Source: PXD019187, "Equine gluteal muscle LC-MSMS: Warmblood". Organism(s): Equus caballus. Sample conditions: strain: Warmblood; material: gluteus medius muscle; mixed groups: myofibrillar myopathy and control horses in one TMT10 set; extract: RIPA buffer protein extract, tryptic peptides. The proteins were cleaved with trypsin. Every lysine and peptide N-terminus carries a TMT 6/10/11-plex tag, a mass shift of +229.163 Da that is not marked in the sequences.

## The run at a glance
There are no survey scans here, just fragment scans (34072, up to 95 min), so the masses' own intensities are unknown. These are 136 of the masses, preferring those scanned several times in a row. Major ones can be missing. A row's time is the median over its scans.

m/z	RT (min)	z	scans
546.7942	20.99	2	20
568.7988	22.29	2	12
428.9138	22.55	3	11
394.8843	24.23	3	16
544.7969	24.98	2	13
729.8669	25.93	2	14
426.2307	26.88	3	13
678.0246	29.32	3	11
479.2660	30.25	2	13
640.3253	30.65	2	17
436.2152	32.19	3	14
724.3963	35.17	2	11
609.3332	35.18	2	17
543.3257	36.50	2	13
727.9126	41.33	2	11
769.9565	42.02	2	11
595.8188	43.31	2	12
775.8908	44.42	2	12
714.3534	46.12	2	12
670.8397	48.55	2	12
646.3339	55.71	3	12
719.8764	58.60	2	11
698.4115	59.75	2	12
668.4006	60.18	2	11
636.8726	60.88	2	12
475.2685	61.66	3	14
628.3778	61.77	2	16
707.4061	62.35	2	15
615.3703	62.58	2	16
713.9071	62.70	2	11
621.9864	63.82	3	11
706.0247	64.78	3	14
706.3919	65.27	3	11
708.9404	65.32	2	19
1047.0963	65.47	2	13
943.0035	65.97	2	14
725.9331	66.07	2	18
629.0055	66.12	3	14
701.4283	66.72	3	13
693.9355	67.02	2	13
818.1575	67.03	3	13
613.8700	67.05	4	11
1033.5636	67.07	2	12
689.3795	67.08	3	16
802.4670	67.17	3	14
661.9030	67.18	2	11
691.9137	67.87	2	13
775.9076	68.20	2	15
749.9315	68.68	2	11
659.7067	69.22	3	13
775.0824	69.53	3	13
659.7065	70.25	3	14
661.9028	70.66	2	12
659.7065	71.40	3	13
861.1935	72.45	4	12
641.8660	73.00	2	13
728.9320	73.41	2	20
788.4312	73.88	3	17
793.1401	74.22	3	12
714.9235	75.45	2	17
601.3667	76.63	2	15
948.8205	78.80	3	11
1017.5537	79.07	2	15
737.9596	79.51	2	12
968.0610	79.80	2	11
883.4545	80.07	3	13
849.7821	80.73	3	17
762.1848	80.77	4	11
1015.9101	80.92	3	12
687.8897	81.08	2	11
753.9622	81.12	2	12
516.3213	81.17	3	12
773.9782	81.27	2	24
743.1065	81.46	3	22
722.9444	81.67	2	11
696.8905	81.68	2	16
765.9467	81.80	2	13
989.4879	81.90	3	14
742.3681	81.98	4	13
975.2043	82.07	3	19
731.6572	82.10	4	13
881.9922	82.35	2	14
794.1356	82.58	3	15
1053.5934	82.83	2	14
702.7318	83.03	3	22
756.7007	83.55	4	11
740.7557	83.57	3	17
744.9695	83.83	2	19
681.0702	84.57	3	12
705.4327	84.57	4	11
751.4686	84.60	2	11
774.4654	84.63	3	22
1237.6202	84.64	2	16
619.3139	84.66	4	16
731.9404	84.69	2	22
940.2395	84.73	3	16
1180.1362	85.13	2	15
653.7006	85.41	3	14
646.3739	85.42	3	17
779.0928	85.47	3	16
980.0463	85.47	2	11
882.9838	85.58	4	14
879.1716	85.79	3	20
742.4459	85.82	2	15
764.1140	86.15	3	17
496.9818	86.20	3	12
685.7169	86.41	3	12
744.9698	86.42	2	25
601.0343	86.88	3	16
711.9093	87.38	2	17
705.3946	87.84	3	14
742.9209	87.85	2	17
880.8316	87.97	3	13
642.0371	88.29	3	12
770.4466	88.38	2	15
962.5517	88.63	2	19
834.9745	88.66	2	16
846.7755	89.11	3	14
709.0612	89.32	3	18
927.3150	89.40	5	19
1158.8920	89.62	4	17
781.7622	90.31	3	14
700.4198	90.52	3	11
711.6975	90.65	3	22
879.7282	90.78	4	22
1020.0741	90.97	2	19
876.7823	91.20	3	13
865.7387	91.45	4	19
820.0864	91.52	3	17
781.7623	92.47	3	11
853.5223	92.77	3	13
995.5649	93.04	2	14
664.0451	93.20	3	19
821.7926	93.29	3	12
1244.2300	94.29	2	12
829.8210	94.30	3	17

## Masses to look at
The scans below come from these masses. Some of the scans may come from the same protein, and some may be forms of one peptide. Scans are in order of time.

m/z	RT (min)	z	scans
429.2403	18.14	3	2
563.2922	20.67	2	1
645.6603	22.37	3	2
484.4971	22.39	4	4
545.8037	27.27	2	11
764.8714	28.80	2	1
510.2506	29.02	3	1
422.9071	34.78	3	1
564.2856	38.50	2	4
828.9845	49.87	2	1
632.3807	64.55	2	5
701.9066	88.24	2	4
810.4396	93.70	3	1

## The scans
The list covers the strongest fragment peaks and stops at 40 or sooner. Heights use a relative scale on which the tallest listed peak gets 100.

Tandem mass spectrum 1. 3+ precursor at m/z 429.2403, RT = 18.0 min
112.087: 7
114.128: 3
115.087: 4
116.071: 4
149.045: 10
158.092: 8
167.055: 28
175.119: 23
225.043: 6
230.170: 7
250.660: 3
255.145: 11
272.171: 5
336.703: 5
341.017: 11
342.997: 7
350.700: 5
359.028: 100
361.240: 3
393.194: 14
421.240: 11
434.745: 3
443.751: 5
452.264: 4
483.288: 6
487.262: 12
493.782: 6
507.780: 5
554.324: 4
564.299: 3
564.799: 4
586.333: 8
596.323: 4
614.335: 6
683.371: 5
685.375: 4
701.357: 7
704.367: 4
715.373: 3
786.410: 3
Ranking:
1. NRAEVSQPR 0.99
Matched peaks: {"immonium R-NH3": 112.087, "y(1)-NH3+": 158.092, "y(1)+": 175.119, "tag ion": 230.170, "b(2)++": 250.660, "y(2)-NH3+": 255.145, "y(2)+": 272.171, "b(4)++": 350.700, "b(6)-H2O++": 434.745, "b(6)++": 443.751, "b(2)-NH3+": 483.288, "y(4)+": 487.262, "b(7)++": 507.780, "b(3)-NH3+": 554.324, "y(5)+": 586.333, "b(4)-NH3+": 683.371, "y(6)+": 715.373, "y(7)+": 786.410}

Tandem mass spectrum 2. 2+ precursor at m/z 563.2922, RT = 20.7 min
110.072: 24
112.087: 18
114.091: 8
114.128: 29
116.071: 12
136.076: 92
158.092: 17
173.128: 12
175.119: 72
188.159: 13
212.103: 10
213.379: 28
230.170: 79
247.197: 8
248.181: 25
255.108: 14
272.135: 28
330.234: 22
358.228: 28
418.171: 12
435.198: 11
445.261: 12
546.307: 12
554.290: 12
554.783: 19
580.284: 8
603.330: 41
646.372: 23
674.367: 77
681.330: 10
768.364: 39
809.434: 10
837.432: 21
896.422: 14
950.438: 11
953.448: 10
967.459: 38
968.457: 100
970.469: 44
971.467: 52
Ranking:
1. QSTGAYNR 0.99
Matched peaks: {"immonium R-NH3": 112.087, "immonium Y": 136.076, "y(1)-NH3+": 158.092, "y(1)+": 175.119, "tag ion": 230.170, "y(2)-NH3+": 272.135, "a(1)+": 330.234, "b(1)+": 358.228, "y(3)-NH3+": 435.198, "b(2)+": 445.261, "b(3)+": 546.307, "precursor-H2O++": 554.290, "precursor-NH3++": 554.783, "y(5)+": 580.284, "b(4)+": 603.330, "a(5)+": 646.372, "b(5)+": 674.367, "y(6)+": 681.330, "y(7)+": 768.364, "a(6)+": 809.434, "b(6)+": 837.432}

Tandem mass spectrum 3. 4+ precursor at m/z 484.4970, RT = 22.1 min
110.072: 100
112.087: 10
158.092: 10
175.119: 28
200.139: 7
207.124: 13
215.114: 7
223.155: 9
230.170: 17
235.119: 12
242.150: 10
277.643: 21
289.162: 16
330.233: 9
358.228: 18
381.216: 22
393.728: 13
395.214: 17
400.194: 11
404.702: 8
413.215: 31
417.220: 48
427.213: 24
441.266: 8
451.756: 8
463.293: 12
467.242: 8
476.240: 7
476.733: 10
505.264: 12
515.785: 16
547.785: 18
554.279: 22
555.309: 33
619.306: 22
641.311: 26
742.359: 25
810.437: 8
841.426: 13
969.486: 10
Ranking:
1. QM[Oxidation]NPHIQVTSHQNR 0.99
Matched peaks: {"immonium H": 110.072, "immonium R-NH3": 112.087, "y(1)-NH3+": 158.092, "y(1)+": 175.119, "internal PH-CO": 207.124, "tag ion": 230.170, "internal PH": 235.119, "internal IQ": 242.150, "y(4)++": 277.643, "y(2)+": 289.162, "a(1)+": 330.233, "b(1)+": 358.228, "y(3)-NH3+": 400.194, "y(3)+": 417.220, "b(5)++": 427.213, "b(2)-CH4SO+": 441.266, "y(8)-H2O++": 476.240, "y(8)-NH3++": 476.733, "b(2)+": 505.264, "b(7)++": 547.785, "y(4)+": 554.279, "b(3)-CH4SO+": 555.309, "b(3)+": 619.306, "y(5)+": 641.311, "y(6)+": 742.359, "y(7)+": 841.426, "y(8)+": 969.486}

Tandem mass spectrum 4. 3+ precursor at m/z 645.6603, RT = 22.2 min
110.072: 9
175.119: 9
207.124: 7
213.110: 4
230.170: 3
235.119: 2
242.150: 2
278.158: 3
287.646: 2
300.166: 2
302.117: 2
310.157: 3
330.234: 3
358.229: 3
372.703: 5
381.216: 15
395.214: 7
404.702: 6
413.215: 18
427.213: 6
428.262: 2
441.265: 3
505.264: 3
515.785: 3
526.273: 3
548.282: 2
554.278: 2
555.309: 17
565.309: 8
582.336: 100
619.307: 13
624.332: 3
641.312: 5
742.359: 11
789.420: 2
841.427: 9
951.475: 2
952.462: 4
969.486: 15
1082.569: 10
Same neutral mass as scan 3, at another charge and at about the same time. Recurring here: scan 3's b(3)+, b(5)++, y(1)+, y(4)+, y(5)+, y(6)+, y(7)+ and y(8)+.
Ranking:
1. QM[Oxidation]NPHIQVTSHQNR 0.99
Matched peaks: {"immonium H": 110.072, "y(1)+": 175.119, "tag ion": 230.170, "a(1)+": 330.234, "b(1)+": 358.229, "b(5)++": 427.213, "b(2)-CH4SO+": 441.265, "b(2)+": 505.264, "y(4)+": 554.278, "b(3)-CH4SO+": 555.309, "b(3)+": 619.307, "precursor-CH4SO+++": 624.332, "y(5)+": 641.312, "y(6)+": 742.359, "b(5)-CH4SO+": 789.420, "y(7)+": 841.427, "y(8)-H2O+": 951.475, "y(8)-NH3+": 952.462, "y(8)+": 969.486, "y(9)+": 1082.569}

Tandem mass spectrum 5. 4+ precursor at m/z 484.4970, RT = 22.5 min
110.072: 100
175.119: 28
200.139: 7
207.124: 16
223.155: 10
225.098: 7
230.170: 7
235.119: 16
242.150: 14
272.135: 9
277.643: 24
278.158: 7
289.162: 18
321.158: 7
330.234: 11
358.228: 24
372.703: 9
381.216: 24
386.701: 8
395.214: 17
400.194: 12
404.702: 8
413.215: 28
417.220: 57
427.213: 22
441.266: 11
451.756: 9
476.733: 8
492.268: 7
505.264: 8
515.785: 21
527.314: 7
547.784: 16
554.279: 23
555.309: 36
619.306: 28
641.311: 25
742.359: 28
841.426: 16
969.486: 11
The same precursor as scan 3 and at about the same time. The peaks in common include scan 3's y(2)+, y(3)+, y(4)+, y(4)++, y(5)+, y(6)+, y(7)+ and y(8)+.
Ranking:
1. QM[Oxidation]NPHIQVTSHQNR 0.99
Matched peaks: {"immonium H": 110.072, "y(1)+": 175.119, "internal PH-CO": 207.124, "internal SH": 225.098, "tag ion": 230.170, "internal PH": 235.119, "internal IQ": 242.150, "y(2)-NH3+": 272.135, "y(4)++": 277.643, "y(2)+": 289.162, "y(5)++": 321.158, "a(1)+": 330.234, "b(1)+": 358.228, "y(3)-NH3+": 400.194, "y(3)+": 417.220, "b(5)++": 427.213, "b(2)-CH4SO+": 441.266, "y(8)-NH3++": 476.733, "b(2)+": 505.264, "b(7)++": 547.784, "y(4)+": 554.279, "b(3)-CH4SO+": 555.309, "b(3)+": 619.306, "y(5)+": 641.311, "y(6)+": 742.359, "y(7)+": 841.426, "y(8)+": 969.486}

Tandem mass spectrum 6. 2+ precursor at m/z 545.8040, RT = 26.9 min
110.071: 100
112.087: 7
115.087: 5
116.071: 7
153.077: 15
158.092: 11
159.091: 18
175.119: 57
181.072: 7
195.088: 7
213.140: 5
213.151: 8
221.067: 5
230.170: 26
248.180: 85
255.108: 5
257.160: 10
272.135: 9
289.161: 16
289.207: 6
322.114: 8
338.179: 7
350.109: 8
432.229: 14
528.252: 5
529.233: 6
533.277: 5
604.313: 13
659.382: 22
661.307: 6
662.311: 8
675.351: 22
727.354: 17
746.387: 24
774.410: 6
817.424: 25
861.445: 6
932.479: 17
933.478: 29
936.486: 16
Ranking:
1. SDTAAAAVR 0.99
Matched peaks: {"immonium R-NH3": 112.087, "y(1)-NH3+": 158.092, "y(1)+": 175.119, "tag ion": 230.170, "y(2)-NH3+": 257.160, "a(1)+": 289.207, "b(2)+": 432.229, "b(3)+": 533.277, "b(4)+": 604.313, "y(7)+": 659.382, "b(5)+": 675.351, "b(6)+": 746.387, "y(8)+": 774.410, "b(7)+": 817.424}

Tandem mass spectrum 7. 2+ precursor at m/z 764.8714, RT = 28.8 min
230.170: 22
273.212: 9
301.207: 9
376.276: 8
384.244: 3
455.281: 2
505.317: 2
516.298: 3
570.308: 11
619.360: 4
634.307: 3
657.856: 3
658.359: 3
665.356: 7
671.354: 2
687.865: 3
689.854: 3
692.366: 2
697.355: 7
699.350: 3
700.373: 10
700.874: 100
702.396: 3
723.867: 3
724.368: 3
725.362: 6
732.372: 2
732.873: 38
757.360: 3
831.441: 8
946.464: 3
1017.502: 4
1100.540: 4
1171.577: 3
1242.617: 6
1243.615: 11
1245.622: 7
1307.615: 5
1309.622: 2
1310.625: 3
Ranking:
1. AM[Oxidation]ADEM[Oxidation]NEK 0.90
Matched peaks: {"tag ion": 230.170, "a(1)+": 273.212, "b(1)+": 301.207, "y(1)+": 376.276, "b(2)-CH4SO+": 384.244, "b(3)-CH4SO+": 455.281, "y(2)+": 505.317, "b(4)-CH4SO+": 570.308, "y(3)+": 619.360, "b(4)+": 634.307, "b(5)-CH4SO+": 699.350, "y(4)-CH4SO+": 702.396, "precursor-CH4SO++": 732.873, "y(5)-CH4SO+": 831.441, "y(6)-CH4SO+": 946.464, "y(7)-CH4SO+": 1017.502}

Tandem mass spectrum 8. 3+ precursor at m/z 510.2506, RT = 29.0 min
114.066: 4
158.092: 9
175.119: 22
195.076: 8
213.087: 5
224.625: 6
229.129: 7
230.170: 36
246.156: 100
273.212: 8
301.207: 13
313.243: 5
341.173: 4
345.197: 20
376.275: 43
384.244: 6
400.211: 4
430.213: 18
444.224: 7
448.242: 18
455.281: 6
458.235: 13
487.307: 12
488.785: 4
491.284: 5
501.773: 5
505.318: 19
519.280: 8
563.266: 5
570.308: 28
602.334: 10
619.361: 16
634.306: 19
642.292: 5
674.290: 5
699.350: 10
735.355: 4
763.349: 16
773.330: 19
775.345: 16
Same neutral mass as scan 7, at another charge and at about the same time. The peaks in common include scan 7's b(1)+, b(4)+, y(1)+, y(2)+ and y(3)+.
Ranking:
1. AM[Oxidation]ADEM[Oxidation]NEK 0.99
Matched peaks: {"tag ion": 230.170, "a(1)+": 273.212, "b(1)+": 301.207, "y(1)+": 376.275, "b(2)-CH4SO+": 384.244, "b(2)+": 448.242, "b(3)-CH4SO+": 455.281, "y(2)-H2O+": 487.307, "a(3)+": 491.284, "y(2)+": 505.318, "b(3)+": 519.280, "b(4)-CH4SO+": 570.308, "y(3)-NH3+": 602.334, "y(3)+": 619.361, "b(4)+": 634.306, "b(5)-CH4SO+": 699.350, "a(5)+": 735.355, "b(5)+": 763.349}

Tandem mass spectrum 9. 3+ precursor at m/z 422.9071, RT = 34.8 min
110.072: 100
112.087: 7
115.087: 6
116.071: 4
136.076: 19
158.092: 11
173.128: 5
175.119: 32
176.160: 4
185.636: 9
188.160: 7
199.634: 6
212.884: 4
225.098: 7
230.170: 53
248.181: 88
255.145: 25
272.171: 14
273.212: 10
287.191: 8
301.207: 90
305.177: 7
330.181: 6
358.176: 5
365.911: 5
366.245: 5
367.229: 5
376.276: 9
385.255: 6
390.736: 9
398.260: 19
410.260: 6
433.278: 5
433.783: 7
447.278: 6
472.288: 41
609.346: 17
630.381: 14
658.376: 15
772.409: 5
Ranking:
1. APPYHSLPR 0.99
Matched peaks: {"immonium H": 110.072, "immonium R-NH3": 112.087, "immonium Y": 136.076, "y(1)-NH3+": 158.092, "y(1)+": 175.119, "internal HS": 225.098, "tag ion": 230.170, "y(2)-NH3+": 255.145, "y(2)+": 272.171, "a(1)+": 273.212, "b(1)+": 301.207, "y(5)++": 305.177, "internal PPY": 358.176, "y(3)+": 385.255, "b(2)+": 398.260, "y(4)+": 472.288, "y(5)+": 609.346, "a(4)+": 630.381, "b(4)+": 658.376, "y(6)+": 772.409}

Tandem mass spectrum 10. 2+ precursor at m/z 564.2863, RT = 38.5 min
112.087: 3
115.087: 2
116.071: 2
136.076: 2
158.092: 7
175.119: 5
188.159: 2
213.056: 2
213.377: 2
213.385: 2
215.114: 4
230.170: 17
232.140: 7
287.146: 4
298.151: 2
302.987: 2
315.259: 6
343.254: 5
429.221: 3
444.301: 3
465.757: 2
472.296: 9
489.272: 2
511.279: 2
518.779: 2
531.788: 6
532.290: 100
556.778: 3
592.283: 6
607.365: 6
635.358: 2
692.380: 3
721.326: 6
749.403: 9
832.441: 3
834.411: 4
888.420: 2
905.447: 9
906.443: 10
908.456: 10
Ranking:
1. LEYGGM[Oxidation]GR 0.99
Matched peaks: {"immonium R-NH3": 112.087, "immonium Y": 136.076, "y(1)-NH3+": 158.092, "y(1)+": 175.119, "y(2)-NH3+": 215.114, "tag ion": 230.170, "y(2)+": 232.140, "a(1)+": 315.259, "b(1)+": 343.254, "y(5)-CH4SO+": 429.221, "a(2)+": 444.301, "b(2)+": 472.296, "precursor-CH4SO++": 532.290, "y(6)-CH4SO+": 592.283, "a(3)+": 607.365, "b(3)+": 635.358, "b(4)+": 692.380, "y(7)-CH4SO+": 721.326, "b(5)+": 749.403, "b(6)-CH4SO+": 832.441}

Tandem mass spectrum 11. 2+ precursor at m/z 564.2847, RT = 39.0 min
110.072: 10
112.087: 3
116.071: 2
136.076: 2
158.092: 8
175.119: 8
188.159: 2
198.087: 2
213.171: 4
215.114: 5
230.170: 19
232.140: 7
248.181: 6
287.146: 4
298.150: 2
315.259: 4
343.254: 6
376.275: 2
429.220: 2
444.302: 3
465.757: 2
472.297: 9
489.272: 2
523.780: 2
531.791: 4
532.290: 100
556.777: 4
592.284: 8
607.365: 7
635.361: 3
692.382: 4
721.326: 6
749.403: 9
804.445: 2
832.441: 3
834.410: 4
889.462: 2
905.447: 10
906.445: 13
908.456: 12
The same precursor as scan 10. Shared peaks include scan 10's b(1)+, b(2)+, b(3)+, b(4)+, b(5)+, y(1)+ and y(2)+.
Ranking:
1. LEYGGM[Oxidation]GR 0.99
Matched peaks: {"immonium R-NH3": 112.087, "immonium Y": 136.076, "y(1)-NH3+": 158.092, "y(1)+": 175.119, "y(2)-NH3+": 215.114, "tag ion": 230.170, "y(2)+": 232.140, "a(1)+": 315.259, "b(1)+": 343.254, "y(5)-CH4SO+": 429.220, "a(2)+": 444.302, "b(2)+": 472.297, "precursor-CH4SO++": 532.290, "y(6)-CH4SO+": 592.284, "a(3)+": 607.365, "b(3)+": 635.361, "b(4)+": 692.382, "y(7)-CH4SO+": 721.326, "b(5)+": 749.403, "b(6)-CH4SO+": 832.441, "b(7)-CH4SO+": 889.462}

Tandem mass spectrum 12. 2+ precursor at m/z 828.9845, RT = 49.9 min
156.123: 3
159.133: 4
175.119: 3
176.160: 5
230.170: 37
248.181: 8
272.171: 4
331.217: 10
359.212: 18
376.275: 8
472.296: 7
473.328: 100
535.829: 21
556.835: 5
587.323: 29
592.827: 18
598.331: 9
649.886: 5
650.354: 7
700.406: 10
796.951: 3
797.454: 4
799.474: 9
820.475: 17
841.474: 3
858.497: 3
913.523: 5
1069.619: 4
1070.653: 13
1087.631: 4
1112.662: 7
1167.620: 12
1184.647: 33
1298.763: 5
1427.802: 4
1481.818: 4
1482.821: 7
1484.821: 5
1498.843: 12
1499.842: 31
Ranking:
1. EIDLVNRDPK 0.99
Matched peaks: {"tag ion": 230.170, "a(1)+": 331.217, "b(1)+": 359.212, "y(1)+": 376.275, "b(2)+": 472.296, "y(2)+": 473.328, "y(7)++": 535.829, "b(3)+": 587.323, "b(8)++": 592.827, "y(9)++": 649.886, "b(4)+": 700.406, "b(5)+": 799.474, "precursor-NH3++": 820.475, "y(5)-NH3+": 841.474, "y(5)+": 858.497, "b(6)+": 913.523, "b(7)+": 1069.619, "y(7)+": 1070.653, "b(8)-NH3+": 1167.620, "b(8)+": 1184.647, "y(9)+": 1298.763}

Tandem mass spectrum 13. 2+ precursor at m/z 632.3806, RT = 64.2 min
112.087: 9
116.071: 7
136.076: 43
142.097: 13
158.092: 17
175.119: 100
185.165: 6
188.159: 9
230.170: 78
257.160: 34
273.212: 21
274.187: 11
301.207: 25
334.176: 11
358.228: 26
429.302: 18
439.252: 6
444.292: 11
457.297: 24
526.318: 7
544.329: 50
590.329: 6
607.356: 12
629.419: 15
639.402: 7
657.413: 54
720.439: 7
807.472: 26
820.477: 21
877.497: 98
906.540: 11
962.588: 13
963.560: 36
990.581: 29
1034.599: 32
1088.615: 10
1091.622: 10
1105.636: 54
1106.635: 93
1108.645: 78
Ranking:
1. AGVSIYGIVR 0.99
Matched peaks: {"immonium R-NH3": 112.087, "immonium Y": 136.076, "y(1)-NH3+": 158.092, "y(1)+": 175.119, "tag ion": 230.170, "y(2)-NH3+": 257.160, "a(1)+": 273.212, "y(2)+": 274.187, "b(1)+": 301.207, "internal IYG": 334.176, "b(2)+": 358.228, "a(3)+": 429.302, "y(4)+": 444.292, "b(3)+": 457.297, "b(4)-H2O+": 526.318, "b(4)+": 544.329, "y(5)-NH3+": 590.329, "y(5)+": 607.356, "a(5)+": 629.419, "b(5)-H2O+": 639.402, "b(5)+": 657.413, "y(6)+": 720.439, "y(7)+": 807.472, "b(6)+": 820.477, "b(7)+": 877.497, "y(8)+": 906.540, "a(8)+": 962.588, "y(9)+": 963.560, "b(8)+": 990.581}

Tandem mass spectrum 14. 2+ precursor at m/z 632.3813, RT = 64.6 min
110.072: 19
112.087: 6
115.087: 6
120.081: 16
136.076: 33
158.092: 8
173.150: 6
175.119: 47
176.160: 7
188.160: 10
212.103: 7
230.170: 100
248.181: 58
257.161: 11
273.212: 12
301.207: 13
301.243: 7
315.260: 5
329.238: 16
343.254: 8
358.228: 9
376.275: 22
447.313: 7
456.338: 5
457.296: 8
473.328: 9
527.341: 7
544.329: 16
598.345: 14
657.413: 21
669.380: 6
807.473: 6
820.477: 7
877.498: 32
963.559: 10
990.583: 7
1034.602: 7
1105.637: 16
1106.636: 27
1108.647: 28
The same precursor as scan 13 and at about the same time. Shared peaks include that scan's b(4)+, b(5)+, b(6)+, b(7)+, b(8)+, y(1)+, y(7)+ and y(9)+.
Ranking:
1. AGVSIYGIVR 0.99
Matched peaks: {"immonium R-NH3": 112.087, "immonium Y": 136.076, "y(1)-NH3+": 158.092, "y(1)+": 175.119, "tag ion": 230.170, "y(2)-NH3+": 257.161, "a(1)+": 273.212, "b(1)+": 301.207, "b(2)+": 358.228, "b(3)+": 457.296, "b(4)+": 544.329, "b(5)+": 657.413, "y(7)+": 807.473, "b(6)+": 820.477, "b(7)+": 877.498, "y(9)+": 963.559, "b(8)+": 990.583}

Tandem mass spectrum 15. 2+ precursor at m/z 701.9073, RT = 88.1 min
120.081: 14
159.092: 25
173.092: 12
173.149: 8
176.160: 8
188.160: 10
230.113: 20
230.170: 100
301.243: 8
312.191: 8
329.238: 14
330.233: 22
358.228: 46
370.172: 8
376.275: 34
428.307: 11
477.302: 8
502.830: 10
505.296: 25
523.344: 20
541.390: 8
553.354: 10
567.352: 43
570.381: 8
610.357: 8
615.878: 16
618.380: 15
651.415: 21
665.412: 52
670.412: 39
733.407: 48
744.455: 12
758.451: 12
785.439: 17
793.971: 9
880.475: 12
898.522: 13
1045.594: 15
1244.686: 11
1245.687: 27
Ranking:
1. QFLDFFK 0.99
Matched peaks: {"immonium F": 120.081, "tag ion": 230.170, "a(1)+": 330.233, "b(1)+": 358.228, "y(1)+": 376.275, "a(2)+": 477.302, "b(2)+": 505.296, "y(2)+": 523.344, "b(3)+": 618.380, "y(3)+": 670.412, "b(4)+": 733.407, "y(4)+": 785.439, "b(5)+": 880.475, "y(5)+": 898.522, "y(6)+": 1045.594}

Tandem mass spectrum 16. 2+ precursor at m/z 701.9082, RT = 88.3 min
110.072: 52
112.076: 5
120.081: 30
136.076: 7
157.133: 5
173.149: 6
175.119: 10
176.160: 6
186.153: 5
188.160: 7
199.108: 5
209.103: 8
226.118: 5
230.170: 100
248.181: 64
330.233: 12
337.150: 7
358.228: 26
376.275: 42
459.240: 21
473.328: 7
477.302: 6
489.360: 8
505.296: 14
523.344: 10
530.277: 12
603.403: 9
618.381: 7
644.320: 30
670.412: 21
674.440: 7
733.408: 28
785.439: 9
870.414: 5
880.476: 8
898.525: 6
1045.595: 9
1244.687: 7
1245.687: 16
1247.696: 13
The same precursor as scan 15 and at about the same time. The peaks in common include scan 15's b(4)+, b(5)+, y(1)+, y(2)+, y(3)+, y(4)+, y(5)+ and y(6)+.
Ranking:
1. QFLDFFK 0.99
Matched peaks: {"immonium F": 120.081, "tag ion": 230.170, "a(1)+": 330.233, "b(1)+": 358.228, "y(1)+": 376.275, "a(2)+": 477.302, "b(2)+": 505.296, "y(2)+": 523.344, "b(3)+": 618.381, "y(3)+": 670.412, "b(4)+": 733.408, "y(4)+": 785.439, "b(5)+": 880.476, "y(5)+": 898.525, "y(6)+": 1045.595}

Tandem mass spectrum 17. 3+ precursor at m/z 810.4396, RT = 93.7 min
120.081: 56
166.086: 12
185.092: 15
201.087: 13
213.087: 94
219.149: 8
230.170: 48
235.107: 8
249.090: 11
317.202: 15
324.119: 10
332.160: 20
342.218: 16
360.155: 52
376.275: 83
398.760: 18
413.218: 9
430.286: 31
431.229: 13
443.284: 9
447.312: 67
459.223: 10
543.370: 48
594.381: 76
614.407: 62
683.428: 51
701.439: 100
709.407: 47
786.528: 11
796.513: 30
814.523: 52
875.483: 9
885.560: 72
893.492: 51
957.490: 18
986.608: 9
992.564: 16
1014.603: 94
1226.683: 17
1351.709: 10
Ranking:
1. SLLASLAEPDFVM[Oxidation]TDFAK 0.99
Matched peaks: {"immonium F": 120.081, "internal PD-CO": 185.092, "internal AE": 201.087, "internal PD": 213.087, "tag ion": 230.170, "internal M[Oxidation]T": 249.090, "b(1)+": 317.202, "internal PDF": 360.155, "y(1)+": 376.275, "b(2)+": 430.286, "y(2)+": 447.312, "internal PDFV": 459.223, "b(3)+": 543.370, "y(3)+": 594.381, "b(4)+": 614.407, "b(5)-H2O+": 683.428, "b(5)+": 701.439, "y(4)+": 709.407, "a(6)+": 786.528, "b(6)-H2O+": 796.513, "b(6)+": 814.523, "b(7)+": 885.560, "y(6)-CH4SO+": 893.492, "y(6)+": 957.490, "a(8)+": 986.608, "y(7)-CH4SO+": 992.564, "b(8)+": 1014.603, "b(10)+": 1226.683, "y(10)-CH4SO+": 1351.709}

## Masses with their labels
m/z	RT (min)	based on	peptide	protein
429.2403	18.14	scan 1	NRAEVSQPR	UBA1
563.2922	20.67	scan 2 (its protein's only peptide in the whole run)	QSTGAYNR	LMOD1 (rests on one peptide)
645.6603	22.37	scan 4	QM[Oxidation]NPHIQVTSHQNR	UBA1
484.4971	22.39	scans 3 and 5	QM[Oxidation]NPHIQVTSHQNR	UBA1
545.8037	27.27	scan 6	SDTAAAAVR	UBA1
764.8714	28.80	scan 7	AM[Oxidation]ADEM[Oxidation]NEK	CAV1
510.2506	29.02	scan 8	AM[Oxidation]ADEM[Oxidation]NEK	CAV1
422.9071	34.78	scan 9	APPYHSLPR	PXN
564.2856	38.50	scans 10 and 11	LEYGGM[Oxidation]GR	CMBL
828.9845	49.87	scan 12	EIDLVNRDPK	CAV1
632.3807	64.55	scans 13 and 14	AGVSIYGIVR	CMBL
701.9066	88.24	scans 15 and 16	QFLDFFK	UBA1
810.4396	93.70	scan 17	SLLASLAEPDFVM[Oxidation]TDFAK	UBA1

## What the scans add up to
- Scans 1, 3, 4, 5, 6, 15, 16 and 17: 5 peptides of Ubiquitin-like modifier-activating enzyme 1 (UBA1, A0A9L0SGW6). These scans cover residues 86-94, 265-282, 489-511 and 934-940 of its 1018 residues.
- Scans 7, 8 and 12: 2 peptides of Caveolin-1 (CAV1, Q2QLB0). These scans cover residues 31-39 and 48-57 of its 178 residues.
- Scans 10, 11, 13 and 14: 2 peptides of Carboxymethylenebutenolidase homolog (CMBL, F6UL42). These scans cover residues 16-23 and 150-159 of its 245 residues.